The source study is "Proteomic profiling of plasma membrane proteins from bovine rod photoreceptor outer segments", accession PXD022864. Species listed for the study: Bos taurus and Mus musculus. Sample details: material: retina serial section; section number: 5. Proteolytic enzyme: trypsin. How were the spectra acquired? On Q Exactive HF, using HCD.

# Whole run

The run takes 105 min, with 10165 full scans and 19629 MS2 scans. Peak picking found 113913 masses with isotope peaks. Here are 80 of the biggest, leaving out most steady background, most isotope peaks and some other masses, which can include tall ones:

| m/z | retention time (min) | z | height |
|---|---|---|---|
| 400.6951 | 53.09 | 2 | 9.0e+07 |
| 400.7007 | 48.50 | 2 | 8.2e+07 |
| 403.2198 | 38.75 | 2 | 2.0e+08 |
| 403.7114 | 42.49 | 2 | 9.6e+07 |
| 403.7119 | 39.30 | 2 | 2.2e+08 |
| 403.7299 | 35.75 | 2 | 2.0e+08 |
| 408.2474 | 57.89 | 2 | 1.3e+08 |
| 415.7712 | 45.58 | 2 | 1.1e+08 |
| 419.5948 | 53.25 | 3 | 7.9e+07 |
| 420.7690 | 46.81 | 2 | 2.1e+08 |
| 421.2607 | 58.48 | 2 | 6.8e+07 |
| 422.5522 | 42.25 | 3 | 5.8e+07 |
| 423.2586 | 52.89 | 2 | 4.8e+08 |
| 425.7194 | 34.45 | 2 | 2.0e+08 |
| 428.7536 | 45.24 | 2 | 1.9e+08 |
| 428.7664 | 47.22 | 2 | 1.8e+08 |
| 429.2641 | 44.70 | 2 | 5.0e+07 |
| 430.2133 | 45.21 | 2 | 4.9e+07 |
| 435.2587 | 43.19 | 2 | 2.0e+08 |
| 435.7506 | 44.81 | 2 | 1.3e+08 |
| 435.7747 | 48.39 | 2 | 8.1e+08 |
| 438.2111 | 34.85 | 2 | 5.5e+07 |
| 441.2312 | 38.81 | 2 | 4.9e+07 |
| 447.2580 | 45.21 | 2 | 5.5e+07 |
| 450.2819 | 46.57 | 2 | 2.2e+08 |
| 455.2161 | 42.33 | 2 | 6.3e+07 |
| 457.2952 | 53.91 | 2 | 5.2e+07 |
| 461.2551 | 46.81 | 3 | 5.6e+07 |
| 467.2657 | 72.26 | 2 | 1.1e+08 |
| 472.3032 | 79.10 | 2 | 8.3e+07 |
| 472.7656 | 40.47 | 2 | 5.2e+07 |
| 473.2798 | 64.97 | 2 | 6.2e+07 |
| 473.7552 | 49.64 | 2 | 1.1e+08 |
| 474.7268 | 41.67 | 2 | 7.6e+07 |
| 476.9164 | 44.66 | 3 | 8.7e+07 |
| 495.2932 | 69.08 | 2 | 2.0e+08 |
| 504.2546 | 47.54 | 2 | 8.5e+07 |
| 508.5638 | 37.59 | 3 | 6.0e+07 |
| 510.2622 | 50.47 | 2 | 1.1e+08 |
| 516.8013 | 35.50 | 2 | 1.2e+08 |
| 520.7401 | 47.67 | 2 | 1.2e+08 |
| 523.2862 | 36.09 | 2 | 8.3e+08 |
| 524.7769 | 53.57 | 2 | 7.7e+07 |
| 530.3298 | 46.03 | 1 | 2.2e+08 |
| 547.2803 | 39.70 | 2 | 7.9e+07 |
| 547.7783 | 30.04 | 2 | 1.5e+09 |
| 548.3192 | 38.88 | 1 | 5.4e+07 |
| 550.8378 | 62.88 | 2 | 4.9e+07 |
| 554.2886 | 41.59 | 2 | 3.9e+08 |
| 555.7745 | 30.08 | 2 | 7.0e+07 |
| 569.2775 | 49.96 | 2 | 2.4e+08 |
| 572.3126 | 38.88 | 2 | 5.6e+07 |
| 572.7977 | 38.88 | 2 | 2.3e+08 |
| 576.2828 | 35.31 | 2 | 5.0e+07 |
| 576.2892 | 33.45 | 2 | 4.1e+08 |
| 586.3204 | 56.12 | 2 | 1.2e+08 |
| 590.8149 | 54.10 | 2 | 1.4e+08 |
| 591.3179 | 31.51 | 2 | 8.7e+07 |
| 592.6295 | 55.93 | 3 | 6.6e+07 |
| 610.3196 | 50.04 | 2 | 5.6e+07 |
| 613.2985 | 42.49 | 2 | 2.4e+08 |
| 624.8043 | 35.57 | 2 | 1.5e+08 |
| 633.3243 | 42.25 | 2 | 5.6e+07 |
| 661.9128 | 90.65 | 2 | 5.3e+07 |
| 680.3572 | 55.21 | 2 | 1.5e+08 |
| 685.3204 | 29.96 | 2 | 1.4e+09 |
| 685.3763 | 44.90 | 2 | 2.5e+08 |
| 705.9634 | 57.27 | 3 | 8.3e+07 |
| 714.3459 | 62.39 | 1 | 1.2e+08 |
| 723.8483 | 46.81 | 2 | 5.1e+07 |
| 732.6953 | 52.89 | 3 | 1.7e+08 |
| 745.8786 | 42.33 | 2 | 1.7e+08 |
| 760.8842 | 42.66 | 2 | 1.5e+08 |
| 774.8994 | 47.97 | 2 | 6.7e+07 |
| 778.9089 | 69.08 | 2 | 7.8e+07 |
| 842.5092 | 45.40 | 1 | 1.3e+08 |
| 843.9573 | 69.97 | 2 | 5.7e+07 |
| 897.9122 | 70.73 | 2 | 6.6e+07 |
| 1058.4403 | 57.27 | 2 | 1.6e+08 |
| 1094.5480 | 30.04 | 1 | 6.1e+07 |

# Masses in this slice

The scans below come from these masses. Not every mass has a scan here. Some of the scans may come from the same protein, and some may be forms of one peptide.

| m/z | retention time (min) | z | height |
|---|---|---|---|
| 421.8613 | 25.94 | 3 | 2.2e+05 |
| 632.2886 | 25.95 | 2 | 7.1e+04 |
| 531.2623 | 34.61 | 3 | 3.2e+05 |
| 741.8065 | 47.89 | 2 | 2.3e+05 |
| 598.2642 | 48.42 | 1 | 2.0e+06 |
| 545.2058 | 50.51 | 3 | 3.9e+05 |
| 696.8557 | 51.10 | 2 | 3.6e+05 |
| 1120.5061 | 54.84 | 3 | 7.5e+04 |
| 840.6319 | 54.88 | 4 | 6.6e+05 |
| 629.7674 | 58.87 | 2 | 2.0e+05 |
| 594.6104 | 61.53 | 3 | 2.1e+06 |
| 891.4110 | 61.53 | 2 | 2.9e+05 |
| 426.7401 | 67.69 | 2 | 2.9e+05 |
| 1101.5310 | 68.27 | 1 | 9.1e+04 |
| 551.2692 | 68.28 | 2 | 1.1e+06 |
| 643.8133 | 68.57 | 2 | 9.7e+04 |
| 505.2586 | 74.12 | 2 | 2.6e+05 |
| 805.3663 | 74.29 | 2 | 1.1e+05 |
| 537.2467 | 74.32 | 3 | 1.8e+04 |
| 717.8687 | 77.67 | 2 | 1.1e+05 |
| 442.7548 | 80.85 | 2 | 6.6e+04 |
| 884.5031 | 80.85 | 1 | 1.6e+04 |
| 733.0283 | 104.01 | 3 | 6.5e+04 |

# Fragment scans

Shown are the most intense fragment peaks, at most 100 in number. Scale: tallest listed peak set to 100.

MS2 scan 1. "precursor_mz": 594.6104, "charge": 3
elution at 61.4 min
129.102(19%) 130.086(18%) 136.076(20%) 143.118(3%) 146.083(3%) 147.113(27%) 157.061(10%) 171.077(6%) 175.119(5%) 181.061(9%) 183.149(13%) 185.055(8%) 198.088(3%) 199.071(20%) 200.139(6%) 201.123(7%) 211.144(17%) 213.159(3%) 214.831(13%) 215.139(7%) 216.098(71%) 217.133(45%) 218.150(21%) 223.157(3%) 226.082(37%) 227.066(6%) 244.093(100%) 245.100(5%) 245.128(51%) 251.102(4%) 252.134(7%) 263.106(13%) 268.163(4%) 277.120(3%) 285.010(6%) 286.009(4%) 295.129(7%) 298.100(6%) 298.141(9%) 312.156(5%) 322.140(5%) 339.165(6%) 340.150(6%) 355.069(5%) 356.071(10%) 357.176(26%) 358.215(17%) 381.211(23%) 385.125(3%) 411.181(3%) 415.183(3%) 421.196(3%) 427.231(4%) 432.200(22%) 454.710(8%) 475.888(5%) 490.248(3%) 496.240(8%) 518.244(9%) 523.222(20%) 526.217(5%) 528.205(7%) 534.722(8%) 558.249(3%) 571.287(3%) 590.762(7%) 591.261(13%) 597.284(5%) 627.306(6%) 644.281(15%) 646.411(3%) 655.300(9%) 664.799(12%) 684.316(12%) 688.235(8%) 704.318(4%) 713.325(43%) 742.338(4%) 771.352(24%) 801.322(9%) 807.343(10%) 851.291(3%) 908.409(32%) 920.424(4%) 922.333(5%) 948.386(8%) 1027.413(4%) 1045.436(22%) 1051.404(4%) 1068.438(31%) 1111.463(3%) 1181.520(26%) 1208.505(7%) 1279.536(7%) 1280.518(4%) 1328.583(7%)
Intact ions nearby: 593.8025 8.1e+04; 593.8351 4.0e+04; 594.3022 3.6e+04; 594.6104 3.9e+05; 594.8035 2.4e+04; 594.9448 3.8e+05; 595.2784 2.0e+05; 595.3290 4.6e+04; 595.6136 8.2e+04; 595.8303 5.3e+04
Candidate: NEIPFLC[+57.0215]HSSTDYAK - 99%
Peak annotations:
- 129.10: y1-H2O
- 130.09: y1-NH3
- 136.08: immonium Y
- 147.11: y1
- 183.15: internal IP-CO
- 200.14: y2-H2O
- 201.12: y2-NH3
- 211.14: internal IP
- 216.10: a2
- 217.13: internal PF-CO
- 218.15: y2
- 226.08: b2-H2O
- 227.07: b2-NH3
- 244.09: b2
- 245.13: internal PF
- 339.17: b3-H2O
- 340.15: b3-NH3
- 357.18: b3
- 381.21: y3
- 385.13: internal C[+57.0215]HS
- 411.18: internal LC[+57.0215]H
- 454.71: y8^2
- 475.89: y12^3
- 496.24: y4
- 518.24: internal PFLC[+57.0215]
- 526.22: y9-NH3^2
- 534.72: y9^2
- 558.25: internal FLC[+57.0215]H
- 591.26: y10^2
- 597.28: y5
- 655.30: internal PFLC[+57.0215]H
- 664.80: y11^2
- 684.32: y6
- 704.32: y12-H2O^2
- 713.33: y12^2
- 771.35: y7
- 908.41: y8
- 1051.40: y9-NH3
- 1068.44: y9
- 1181.52: y10
- 1328.58: y11

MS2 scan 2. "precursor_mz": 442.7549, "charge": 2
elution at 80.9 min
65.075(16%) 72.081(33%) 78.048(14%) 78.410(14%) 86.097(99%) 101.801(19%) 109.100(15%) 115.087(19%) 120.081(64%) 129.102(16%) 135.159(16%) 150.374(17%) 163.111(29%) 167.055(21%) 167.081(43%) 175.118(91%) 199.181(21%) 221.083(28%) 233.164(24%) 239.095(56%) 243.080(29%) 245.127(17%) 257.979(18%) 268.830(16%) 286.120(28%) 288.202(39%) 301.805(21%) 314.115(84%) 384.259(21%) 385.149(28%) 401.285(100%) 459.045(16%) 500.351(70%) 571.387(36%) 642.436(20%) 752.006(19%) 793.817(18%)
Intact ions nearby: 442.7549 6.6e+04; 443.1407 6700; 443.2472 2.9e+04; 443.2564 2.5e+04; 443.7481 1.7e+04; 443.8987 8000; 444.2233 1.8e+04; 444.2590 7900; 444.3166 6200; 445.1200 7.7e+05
Candidate: [-17.0265]-QMAAVLLR - 99%
Peak annotations:
- 72.08: immonium V
- 86.10: immonium L/I
- 175.12: y1
- 243.08: b2
- 286.12: a3
- 288.20: y2
- 314.12: b3
- 384.26: y3-NH3
- 385.15: b4
- 401.29: y3
- 500.35: y4
- 571.39: y5
- 642.44: y6

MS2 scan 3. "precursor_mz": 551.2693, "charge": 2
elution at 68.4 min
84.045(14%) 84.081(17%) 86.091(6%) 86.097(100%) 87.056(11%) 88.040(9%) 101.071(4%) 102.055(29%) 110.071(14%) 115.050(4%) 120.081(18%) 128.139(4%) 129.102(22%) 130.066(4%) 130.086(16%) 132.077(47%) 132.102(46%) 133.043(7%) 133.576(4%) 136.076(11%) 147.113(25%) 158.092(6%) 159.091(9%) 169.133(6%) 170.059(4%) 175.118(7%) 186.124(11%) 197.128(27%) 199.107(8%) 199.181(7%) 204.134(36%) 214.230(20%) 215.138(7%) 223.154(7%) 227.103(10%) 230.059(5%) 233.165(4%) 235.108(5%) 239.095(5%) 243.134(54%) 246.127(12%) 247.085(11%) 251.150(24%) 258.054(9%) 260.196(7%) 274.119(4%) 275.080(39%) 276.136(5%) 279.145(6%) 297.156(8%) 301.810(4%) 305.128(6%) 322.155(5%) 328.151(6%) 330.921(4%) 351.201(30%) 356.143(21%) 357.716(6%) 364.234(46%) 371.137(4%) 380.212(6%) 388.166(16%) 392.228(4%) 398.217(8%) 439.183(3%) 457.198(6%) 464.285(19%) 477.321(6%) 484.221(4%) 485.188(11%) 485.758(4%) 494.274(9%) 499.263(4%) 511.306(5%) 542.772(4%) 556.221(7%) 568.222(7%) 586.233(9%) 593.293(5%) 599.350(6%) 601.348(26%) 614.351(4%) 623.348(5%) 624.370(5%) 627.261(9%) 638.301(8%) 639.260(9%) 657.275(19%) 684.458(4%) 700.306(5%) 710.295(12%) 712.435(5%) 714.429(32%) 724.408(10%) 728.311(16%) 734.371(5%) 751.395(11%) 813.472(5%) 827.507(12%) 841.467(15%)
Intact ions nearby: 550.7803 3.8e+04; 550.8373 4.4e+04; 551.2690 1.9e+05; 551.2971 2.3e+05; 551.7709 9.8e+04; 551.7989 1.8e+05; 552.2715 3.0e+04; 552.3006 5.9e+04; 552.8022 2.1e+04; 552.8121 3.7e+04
Candidate: TPEEEAALEL - 99%
Peak annotations:
- 84.05: immonium E-H2O
- 86.10: immonium L/I
- 102.06: immonium E
- 132.10: y1
- 199.11: b2
- 243.13: y2-H2O
- 328.15: b3
- 356.14: internal PEE
- 439.18: b4-H2O
- 457.20: b4
- 485.19: internal PEEE
- 556.22: internal PEEEA
- 568.22: b5-H2O
- 586.23: b5
- 627.26: internal PEEEAA
- 639.26: b6-H2O
- 657.28: b6
- 710.30: b7-H2O
- 728.31: b7
Probable co-eluting peptide: NC[+57.0215]ILHLFGK [z=2] - y1 147.11, y2 204.13, b2 275.08, y3 351.20, b3 388.17, y4 464.29, y5 601.35, y6 714.43, b6 751.40

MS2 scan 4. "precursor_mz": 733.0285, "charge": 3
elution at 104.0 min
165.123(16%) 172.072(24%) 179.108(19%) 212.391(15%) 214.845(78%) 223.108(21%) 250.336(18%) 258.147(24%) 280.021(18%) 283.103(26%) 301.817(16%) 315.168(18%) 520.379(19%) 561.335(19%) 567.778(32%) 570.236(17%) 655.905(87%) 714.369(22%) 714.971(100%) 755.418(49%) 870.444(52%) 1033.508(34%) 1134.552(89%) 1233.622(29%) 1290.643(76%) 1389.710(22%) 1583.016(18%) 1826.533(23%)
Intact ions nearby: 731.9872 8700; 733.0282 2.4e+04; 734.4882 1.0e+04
Candidate: unidentified

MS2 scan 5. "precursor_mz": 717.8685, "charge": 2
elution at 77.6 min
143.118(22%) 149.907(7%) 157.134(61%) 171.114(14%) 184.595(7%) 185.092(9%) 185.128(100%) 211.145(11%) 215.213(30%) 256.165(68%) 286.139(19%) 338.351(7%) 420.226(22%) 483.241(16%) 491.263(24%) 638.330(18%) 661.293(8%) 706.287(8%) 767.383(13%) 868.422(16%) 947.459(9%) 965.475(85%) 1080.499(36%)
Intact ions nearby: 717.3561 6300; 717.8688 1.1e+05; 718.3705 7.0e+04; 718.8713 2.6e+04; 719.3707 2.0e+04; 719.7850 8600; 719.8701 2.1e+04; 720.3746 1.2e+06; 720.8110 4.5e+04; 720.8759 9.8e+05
Candidate: ALAVDPTEFAC[+57.0215]LK - 99%
Peak annotations:
- 143.12: internal AV-CO
- 157.13: a2
- 171.11: internal AV
- 185.13: b2
- 256.17: b3
- 286.14: internal AVD
- 420.23: y3
- 483.24: y8^2
- 491.26: y4
- 638.33: y5
- 706.29: internal PTEFAC[+57.0215]
- 868.42: y7
- 947.46: y8-H2O
- 965.48: y8
- 1080.50: y9

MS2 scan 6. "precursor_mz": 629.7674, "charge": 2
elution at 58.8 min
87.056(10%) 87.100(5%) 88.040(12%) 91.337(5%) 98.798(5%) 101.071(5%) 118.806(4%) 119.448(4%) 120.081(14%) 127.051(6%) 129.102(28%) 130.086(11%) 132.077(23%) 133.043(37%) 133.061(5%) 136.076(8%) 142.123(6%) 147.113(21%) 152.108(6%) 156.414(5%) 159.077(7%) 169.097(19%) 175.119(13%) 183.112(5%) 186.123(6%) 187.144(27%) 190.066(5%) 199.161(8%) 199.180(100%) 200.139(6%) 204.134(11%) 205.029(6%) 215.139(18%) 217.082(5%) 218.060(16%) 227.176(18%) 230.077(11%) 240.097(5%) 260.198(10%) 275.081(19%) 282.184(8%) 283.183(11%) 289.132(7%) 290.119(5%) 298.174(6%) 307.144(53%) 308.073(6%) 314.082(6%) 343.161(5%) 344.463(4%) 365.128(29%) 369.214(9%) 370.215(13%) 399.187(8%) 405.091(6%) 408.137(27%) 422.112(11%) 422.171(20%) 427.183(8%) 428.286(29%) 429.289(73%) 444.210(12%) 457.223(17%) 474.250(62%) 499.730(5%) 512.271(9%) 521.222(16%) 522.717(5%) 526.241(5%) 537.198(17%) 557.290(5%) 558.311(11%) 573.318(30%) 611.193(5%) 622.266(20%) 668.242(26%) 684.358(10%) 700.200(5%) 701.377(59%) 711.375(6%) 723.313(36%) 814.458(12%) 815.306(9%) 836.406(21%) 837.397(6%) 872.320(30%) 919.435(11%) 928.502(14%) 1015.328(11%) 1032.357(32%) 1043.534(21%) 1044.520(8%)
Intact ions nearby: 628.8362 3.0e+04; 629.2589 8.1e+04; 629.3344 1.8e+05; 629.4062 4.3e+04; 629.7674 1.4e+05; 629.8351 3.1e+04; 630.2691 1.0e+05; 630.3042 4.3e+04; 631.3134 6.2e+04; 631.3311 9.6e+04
Candidate: LIC[+57.0215]GFMDDC[+57.0215]K - 99%
Peak annotations:
- 88.04: immonium D
- 120.08: immonium F
- 129.10: y1-H2O
- 130.09: y1-NH3
- 133.04: immonium C(cam)
- 147.11: y1
- 199.18: a2
- 227.18: b2
- 289.13: y2-H2O
- 290.12: y2-NH3
- 307.14: y2
- 365.13: internal C[+57.0215]GF
- 422.17: y3
- 537.20: y4
- 668.24: y5
- 815.31: y6
- 1015.33: y8-NH3
- 1032.36: y8

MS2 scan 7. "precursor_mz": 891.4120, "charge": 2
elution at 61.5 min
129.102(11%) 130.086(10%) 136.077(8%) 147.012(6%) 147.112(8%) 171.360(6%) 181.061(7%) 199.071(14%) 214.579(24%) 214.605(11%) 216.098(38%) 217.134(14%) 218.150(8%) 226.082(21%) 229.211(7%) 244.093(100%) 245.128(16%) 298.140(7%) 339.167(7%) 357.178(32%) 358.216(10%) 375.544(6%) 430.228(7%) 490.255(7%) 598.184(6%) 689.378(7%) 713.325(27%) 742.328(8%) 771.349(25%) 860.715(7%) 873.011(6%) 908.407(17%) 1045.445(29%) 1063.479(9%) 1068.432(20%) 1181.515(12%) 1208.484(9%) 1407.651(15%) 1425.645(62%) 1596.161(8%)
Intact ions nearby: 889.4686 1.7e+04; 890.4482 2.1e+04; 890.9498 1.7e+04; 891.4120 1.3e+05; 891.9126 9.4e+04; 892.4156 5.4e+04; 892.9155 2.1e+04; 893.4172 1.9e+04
The same neutral mass as scan 1, in a different charge state and at about the same time. The peaks in common include that scan's b3, y1, y2, y7, y8, y9, y10 and y12^2.
Candidate: NEIPFLC[+57.0215]HSSTDYAK - 99%
Peak annotations:
- 129.10: y1-H2O
- 130.09: y1-NH3
- 136.08: immonium Y
- 147.11: y1
- 216.10: a2
- 217.13: internal PF-CO
- 218.15: y2
- 226.08: b2-H2O
- 244.09: b2
- 245.13: internal PF
- 339.17: b3-H2O
- 357.18: b3
- 713.33: y12^2
- 742.33: internal PFLC[+57.0215]HS
- 771.35: y7
- 908.41: y8
- 1068.43: y9
- 1181.52: y10
- 1407.65: y12-H2O
- 1425.65: y12

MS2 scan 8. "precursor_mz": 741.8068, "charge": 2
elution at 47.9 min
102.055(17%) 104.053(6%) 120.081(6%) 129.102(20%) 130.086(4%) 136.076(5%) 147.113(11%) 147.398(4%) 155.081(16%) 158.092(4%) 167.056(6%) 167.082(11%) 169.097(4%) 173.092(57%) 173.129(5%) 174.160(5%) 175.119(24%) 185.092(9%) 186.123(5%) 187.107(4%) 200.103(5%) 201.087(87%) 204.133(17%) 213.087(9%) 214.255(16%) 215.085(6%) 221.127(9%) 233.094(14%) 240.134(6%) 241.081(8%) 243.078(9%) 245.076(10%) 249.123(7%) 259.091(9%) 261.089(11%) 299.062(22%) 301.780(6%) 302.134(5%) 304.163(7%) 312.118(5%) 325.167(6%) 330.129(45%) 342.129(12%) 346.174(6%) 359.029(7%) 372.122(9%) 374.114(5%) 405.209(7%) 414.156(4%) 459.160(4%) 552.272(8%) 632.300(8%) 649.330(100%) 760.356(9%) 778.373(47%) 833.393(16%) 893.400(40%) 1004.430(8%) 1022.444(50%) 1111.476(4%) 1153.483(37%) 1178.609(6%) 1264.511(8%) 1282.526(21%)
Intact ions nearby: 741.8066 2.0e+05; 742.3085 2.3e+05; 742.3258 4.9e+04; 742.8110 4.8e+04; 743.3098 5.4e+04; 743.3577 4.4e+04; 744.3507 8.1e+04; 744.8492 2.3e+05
Candidate: AEEMEDEPFTER - 99%
Peak annotations:
- 102.06: immonium E
- 104.05: immonium M
- 120.08: immonium F
- 158.09: y1-NH3
- 173.09: a2
- 175.12: y1
- 201.09: b2
- 221.13: internal FT-CO
- 233.09: internal EM-CO
- 241.08: internal EE-H2O
- 243.08: internal EM-H2O
- 245.08: internal ED
- 249.12: internal FT
- 259.09: internal EE
- 261.09: internal EM
- 302.13: a3
- 304.16: y2
- 312.12: b3-H2O
- 330.13: b3
- 342.13: internal DEP
- 346.17: internal PFT
- 405.21: y3
- 632.30: y5-NH3
- 649.33: y5
- 760.36: y6-H2O
- 778.37: y6
- 893.40: y7
- 1004.43: y8-H2O
- 1022.44: y8
- 1153.48: y9
- 1264.51: y10-H2O
- 1282.53: y10

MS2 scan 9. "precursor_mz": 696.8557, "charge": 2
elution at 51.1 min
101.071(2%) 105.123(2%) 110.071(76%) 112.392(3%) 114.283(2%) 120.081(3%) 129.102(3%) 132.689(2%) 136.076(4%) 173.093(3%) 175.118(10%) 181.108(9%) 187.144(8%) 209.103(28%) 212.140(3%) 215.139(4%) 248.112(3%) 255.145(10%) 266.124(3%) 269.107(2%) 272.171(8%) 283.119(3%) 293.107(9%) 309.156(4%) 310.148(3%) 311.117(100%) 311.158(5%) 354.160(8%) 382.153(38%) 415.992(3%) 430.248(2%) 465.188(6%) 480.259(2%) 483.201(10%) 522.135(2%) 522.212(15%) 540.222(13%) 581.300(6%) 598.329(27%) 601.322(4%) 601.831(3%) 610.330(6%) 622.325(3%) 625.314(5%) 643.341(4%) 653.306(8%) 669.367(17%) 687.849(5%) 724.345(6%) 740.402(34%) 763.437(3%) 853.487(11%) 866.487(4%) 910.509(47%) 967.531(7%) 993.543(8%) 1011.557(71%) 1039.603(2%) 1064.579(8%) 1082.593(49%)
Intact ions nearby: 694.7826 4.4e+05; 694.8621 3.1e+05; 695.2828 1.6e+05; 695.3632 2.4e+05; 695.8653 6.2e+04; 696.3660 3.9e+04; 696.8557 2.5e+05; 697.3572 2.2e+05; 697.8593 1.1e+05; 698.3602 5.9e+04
Candidate: [+42.0106]-MHATGLAAPAGTPR - 99%
Peak annotations:
- 110.07: immonium H
- 173.09: internal AT
- 175.12: y1
- 181.11: internal HA-CO
- 209.10: internal HA
- 255.15: y2-NH3
- 272.17: y2
- 283.12: a2
- 293.11: b2-H2O
- 310.15: internal HAT
- 311.12: b2
- 354.16: a3
- 382.15: b3
- 465.19: b4-H2O
- 483.20: b4
- 522.21: b5-H2O
- 540.22: b5
- 581.30: y6-NH3
- 598.33: y6
- 601.32: y13-H2O^2
- 610.33: y13^2
- 625.31: a6
- 653.31: b6
- 669.37: y7
- 687.85: parent-H2O^2
- 724.35: b7
- 740.40: y8
- 853.49: y9
- 910.51: y10
- 993.54: y11-H2O
- 1011.56: y11
- 1064.58: y12-H2O
- 1082.59: y12

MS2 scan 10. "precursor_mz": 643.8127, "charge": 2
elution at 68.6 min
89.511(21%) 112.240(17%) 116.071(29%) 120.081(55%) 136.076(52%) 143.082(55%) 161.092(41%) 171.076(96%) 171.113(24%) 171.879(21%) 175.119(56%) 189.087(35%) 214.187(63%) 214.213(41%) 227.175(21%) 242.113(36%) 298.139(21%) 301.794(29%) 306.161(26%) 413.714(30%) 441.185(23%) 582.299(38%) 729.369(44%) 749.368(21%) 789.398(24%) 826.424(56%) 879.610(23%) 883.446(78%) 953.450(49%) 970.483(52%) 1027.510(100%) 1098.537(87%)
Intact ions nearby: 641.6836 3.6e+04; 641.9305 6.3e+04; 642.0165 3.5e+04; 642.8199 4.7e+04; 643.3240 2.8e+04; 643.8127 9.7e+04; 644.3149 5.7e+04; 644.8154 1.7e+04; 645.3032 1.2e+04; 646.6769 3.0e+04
Candidate: STAGSGPFYLMR - 99%
Peak annotations:
- 120.08: immonium F
- 136.08: immonium Y
- 161.09: a2
- 171.08: b2-H2O
- 175.12: y1
- 189.09: b2
- 242.11: b3-H2O
- 306.16: y2
- 413.71: y6^2
- 582.30: y4
- 729.37: y5
- 826.42: y6
- 883.45: y7
- 953.45: y8-NH3
- 970.48: y8
- 1027.51: y9
- 1098.54: y10

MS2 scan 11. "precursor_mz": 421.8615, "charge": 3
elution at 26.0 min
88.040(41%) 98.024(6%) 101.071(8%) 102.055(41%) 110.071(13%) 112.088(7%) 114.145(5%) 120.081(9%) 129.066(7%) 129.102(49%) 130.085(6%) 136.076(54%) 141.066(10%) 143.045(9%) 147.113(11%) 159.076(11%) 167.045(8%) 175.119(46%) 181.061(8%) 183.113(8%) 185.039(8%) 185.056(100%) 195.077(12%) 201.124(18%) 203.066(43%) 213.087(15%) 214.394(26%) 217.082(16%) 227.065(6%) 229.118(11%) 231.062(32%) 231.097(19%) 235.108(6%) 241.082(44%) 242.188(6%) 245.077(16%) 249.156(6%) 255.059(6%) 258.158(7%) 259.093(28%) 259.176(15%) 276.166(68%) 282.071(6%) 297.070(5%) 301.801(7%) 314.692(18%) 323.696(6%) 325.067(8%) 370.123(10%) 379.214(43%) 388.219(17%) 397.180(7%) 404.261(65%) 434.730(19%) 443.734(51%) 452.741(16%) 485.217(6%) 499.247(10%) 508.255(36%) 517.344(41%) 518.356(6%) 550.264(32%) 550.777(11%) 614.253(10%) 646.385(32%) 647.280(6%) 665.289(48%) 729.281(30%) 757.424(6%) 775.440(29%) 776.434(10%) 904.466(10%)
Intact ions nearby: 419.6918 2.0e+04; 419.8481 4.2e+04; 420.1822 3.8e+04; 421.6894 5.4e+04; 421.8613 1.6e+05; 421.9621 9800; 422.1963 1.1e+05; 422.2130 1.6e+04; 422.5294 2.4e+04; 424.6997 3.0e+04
Candidate: DDEEEELKTR - 99%
Peak annotations:
- 88.04: a1
- 102.06: immonium E
- 112.09: immonium R-NH3
- 175.12: y1
- 203.07: a2
- 217.08: internal DE-CO
- 227.07: internal DE-H2O
- 231.06: b2
- 231.10: internal EE-CO
- 241.08: internal EE-H2O
- 242.19: internal LK
- 245.08: internal DE
- 258.16: y2-H2O
- 259.09: internal EE
- 259.18: y4^2
- 276.17: y2
- 314.69: y5-H2O^2
- 323.70: y5^2
- 379.21: y6-H2O^2
- 388.22: y6^2
- 404.26: y3
- 443.73: y7-H2O^2
- 452.74: y7^2
- 508.26: y8-H2O^2
- 517.34: y4
- 646.39: y5
- 757.42: y6-H2O
- 775.44: y6
- 904.47: y7

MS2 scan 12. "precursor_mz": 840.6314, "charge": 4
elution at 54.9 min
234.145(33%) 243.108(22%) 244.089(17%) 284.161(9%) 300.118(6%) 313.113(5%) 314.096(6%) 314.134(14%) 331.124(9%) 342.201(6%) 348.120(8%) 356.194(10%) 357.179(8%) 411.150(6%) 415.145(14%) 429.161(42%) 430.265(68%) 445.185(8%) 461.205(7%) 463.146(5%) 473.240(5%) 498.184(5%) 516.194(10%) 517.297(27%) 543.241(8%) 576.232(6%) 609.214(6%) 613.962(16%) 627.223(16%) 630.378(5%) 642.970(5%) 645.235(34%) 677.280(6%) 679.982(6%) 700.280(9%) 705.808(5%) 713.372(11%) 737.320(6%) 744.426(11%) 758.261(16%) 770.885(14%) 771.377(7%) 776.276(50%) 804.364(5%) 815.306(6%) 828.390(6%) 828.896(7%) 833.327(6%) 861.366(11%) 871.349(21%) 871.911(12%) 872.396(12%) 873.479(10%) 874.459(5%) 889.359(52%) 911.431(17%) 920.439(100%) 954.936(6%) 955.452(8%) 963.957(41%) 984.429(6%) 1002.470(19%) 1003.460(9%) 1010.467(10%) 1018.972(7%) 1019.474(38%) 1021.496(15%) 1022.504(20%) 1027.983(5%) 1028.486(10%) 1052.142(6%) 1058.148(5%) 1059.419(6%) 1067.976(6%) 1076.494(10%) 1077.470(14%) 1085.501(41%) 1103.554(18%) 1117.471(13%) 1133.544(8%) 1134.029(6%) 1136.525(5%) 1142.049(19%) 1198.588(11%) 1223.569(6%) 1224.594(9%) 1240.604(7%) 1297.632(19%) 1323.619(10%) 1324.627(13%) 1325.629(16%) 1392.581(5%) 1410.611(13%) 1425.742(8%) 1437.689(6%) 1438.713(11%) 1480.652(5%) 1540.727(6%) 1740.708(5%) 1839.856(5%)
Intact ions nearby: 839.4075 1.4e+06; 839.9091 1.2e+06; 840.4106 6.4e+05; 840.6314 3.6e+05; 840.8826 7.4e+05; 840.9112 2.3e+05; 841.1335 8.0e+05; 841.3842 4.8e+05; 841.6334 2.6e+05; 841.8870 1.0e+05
Candidate: TSPDTDSEMLIDQSPSDDKGHTEENLSPVSK - 98%
Peak annotations:
- 234.15: y2
- 284.16: internal SPV
- 300.12: internal SPD
- 313.11: internal DQS-H2O
- 314.13: internal PDT
- 331.12: internal DQS
- 342.20: internal LID
- 348.12: internal SEM
- 357.18: internal IDQ
- 415.15: internal PSDD
- 429.16: internal PDTD
- 430.27: y4
- 461.21: internal SEML
- 463.15: internal DSEM
- 473.24: internal MLID
- 516.19: internal PDTDS
- 517.30: y5
- 543.24: internal PSDDK
- 613.96: y17^3
- 630.38: y6
- 642.97: y18^3
- 645.24: internal PDTDSE
- 713.37: y13^2
- 744.43: y7
- 770.89: y14^2
- 815.31: b8-H2O
- 828.39: y15^2
- 828.90: y15^2+i
- 833.33: b8
- 871.91: y16^2
- 873.48: y8
- 911.43: y17-H2O^2
- 920.44: y17^2
- 954.94: y18-H2O^2
- 955.45: y18-NH3^2
- 963.96: y18^2
- 1018.97: y19-H2O^2
- 1019.47: y19-NH3^2
- 1027.98: y19^2
- 1028.49: y19^2+i
- 1059.42: b10-H2O
- 1076.49: y20-H2O^2
- 1085.50: y20^2
- 1103.55: y10
- 1133.54: y21-NH3^2
- 1142.05: y21^2
- 1198.59: y22^2
- 1223.57: y11-NH3
- 1240.60: y11
- 1297.63: y12
- 1425.74: y13
- 1839.86: y17

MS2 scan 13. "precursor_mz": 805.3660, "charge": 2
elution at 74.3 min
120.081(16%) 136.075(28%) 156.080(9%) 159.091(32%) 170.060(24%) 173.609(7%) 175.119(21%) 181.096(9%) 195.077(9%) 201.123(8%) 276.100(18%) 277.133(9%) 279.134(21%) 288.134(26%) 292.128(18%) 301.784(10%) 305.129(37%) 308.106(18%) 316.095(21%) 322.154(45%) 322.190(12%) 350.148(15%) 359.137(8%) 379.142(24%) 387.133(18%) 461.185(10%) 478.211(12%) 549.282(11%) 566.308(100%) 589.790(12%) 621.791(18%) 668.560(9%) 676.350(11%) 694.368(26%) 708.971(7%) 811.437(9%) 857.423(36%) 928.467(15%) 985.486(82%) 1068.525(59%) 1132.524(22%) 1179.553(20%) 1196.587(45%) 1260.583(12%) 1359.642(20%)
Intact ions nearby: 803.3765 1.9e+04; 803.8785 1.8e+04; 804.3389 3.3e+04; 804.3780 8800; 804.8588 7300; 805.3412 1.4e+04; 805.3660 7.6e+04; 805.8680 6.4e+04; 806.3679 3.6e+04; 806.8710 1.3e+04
Candidate: WYQM[+15.9949]GAYQPFFR - 99%
Peak annotations:
- 120.08: immonium F
- 136.08: immonium Y
- 159.09: immonium W
- 175.12: y1
- 276.10: internal QM[+15.9949]
- 292.13: internal YQ
- 322.15: a2
- 322.19: y2
- 350.15: b2
- 461.19: b3-NH3
- 478.21: b3
- 549.28: y4-NH3
- 566.31: y4
- 694.37: y5
- 857.42: y6
- 928.47: y7
- 985.49: y8
- 1068.53: y9-CH4SO
- 1132.52: y9
- 1196.59: y10-CH4SO
- 1260.58: y10
- 1359.64: y11-CH4SO

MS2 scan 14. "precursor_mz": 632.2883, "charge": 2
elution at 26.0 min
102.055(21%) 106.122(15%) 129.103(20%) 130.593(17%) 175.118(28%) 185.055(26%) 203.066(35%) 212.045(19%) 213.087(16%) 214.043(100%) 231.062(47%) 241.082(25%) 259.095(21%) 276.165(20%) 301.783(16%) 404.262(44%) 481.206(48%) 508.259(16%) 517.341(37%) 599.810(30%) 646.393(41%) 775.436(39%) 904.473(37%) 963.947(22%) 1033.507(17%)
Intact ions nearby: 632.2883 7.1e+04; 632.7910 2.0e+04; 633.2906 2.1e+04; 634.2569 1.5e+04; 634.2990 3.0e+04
The same neutral mass as scan 11, in a different charge state and at about the same time. Shared peaks include scan 11's b2, y1, y2, y3, y4, y5, y6 and y7.
Candidate: DDEEEELKTR - 99%
Peak annotations:
- 102.06: immonium E
- 175.12: y1
- 203.07: a2
- 231.06: b2
- 241.08: internal EE-H2O
- 259.10: internal EE
- 276.17: y2
- 404.26: y3
- 508.26: y8-H2O^2
- 517.34: y4
- 646.39: y5
- 775.44: y6
- 904.47: y7
- 1033.51: y8

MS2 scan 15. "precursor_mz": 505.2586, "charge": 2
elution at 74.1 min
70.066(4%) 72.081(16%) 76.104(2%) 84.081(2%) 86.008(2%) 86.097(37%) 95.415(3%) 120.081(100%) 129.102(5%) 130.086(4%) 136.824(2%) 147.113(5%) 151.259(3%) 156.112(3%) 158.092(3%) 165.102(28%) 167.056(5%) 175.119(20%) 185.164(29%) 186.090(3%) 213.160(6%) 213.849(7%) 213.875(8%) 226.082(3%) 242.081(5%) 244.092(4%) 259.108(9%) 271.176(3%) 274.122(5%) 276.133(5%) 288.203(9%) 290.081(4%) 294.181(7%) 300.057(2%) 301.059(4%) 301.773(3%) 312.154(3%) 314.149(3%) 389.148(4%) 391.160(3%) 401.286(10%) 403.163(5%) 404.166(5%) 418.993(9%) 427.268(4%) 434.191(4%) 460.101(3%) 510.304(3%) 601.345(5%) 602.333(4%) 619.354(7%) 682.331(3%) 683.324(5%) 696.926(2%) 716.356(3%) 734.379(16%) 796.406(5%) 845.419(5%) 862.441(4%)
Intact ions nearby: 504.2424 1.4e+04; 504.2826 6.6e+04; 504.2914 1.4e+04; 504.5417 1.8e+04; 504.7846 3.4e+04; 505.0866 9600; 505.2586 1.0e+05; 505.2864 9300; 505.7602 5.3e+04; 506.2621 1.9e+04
Candidate: FQDW[+31.9898]LLR - 90%
Peak annotations:
- 86.10: immonium L/I
- 120.08: immonium F
- 158.09: y1-NH3
- 175.12: y1
- 244.09: internal QD
- 259.11: b2-NH3
- 271.18: y2-NH3
- 276.13: b2
- 288.20: y2
- 391.16: b3
- 401.29: y3
- 601.35: y4-H2O
- 602.33: y4-NH3
- 619.35: y4
- 734.38: y5
- 845.42: y6-NH3
- 862.44: y6

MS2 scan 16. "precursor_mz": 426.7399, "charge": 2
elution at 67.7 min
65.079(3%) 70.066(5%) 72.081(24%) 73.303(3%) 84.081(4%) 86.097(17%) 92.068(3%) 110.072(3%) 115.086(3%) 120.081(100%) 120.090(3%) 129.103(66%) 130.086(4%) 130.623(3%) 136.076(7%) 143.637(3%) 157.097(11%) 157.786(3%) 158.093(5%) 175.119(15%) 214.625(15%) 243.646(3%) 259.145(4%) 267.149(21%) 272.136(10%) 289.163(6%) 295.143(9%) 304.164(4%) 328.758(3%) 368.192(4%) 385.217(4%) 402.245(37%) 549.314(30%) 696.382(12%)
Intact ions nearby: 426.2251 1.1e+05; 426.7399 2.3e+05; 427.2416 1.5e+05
Candidate: GVFFLNR - 99%
Peak annotations:
- 72.08: immonium V
- 86.10: immonium L/I
- 120.08: immonium F
- 129.10: a2
- 157.10: b2
- 158.09: y1-NH3
- 175.12: y1
- 267.15: internal FF-CO
- 272.14: y2-NH3
- 289.16: y2
- 295.14: internal FF
- 304.16: b3
- 385.22: y3-NH3
- 402.25: y3
- 549.31: y4
- 696.38: y5

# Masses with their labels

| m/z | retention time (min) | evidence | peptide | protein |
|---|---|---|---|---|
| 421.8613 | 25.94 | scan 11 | DDEEEELKTR | Ctnnbl1 |
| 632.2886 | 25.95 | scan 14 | DDEEEELKTR | Ctnnbl1 |
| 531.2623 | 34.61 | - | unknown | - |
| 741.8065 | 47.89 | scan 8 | AEEMEDEPFTER | Thrap3 |
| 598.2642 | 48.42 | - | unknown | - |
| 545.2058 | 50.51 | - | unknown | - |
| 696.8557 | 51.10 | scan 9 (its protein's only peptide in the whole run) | [+42.0106]-MHATGLAAPAGTPR | Yif1b (rests on one peptide) |
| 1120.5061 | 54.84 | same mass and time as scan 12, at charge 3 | TSPDTDSEMLIDQSPSDDKGHTEENLSPVSK | Fam169a |
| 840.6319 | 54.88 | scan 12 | TSPDTDSEMLIDQSPSDDKGHTEENLSPVSK | Fam169a |
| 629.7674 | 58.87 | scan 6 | LIC[+57.0215]GFMDDC[+57.0215]K | Glg1 |
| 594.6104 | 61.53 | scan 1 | NEIPFLC[+57.0215]HSSTDYAK | Fam169a |
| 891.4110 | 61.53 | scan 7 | NEIPFLC[+57.0215]HSSTDYAK | Fam169a |
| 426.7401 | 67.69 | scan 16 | GVFFLNR | Cmtr1 |
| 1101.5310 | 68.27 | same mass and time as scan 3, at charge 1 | TPEEEAALEL | Smim40 |
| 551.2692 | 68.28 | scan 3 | TPEEEAALEL | Smim40 |
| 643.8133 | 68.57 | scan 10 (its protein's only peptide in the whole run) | STAGSGPFYLMR | Med19 (rests on one peptide) |
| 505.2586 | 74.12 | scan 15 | FQDW[+31.9898]LLR | Smim40 |
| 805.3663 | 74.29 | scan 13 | WYQM[+15.9949]GAYQPFFR | Ganab |
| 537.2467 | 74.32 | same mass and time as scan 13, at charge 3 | WYQM[+15.9949]GAYQPFFR | Ganab |
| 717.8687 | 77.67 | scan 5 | ALAVDPTEFAC[+57.0215]LK | Nr2e3 |
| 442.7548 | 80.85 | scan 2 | [-17.0265]-QMAAVLLR | Ipo5 |
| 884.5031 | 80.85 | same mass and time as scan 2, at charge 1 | [-17.0265]-QMAAVLLR | Ipo5 |
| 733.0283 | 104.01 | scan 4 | unknown | - |

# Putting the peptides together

- Scans 1, 7 and 12: 2 peptides of Soluble lamin-associated protein of 75 kDa (Fam169a, Q5XG69). These scans cover residues 132-146 and 486-516 of its 665 residues.
- Scans 3 and 15: 2 peptides of Small integral membrane protein 40 (Smim40, A0A2I3BQC3). These scans cover residues 65-81 of its 81 residues.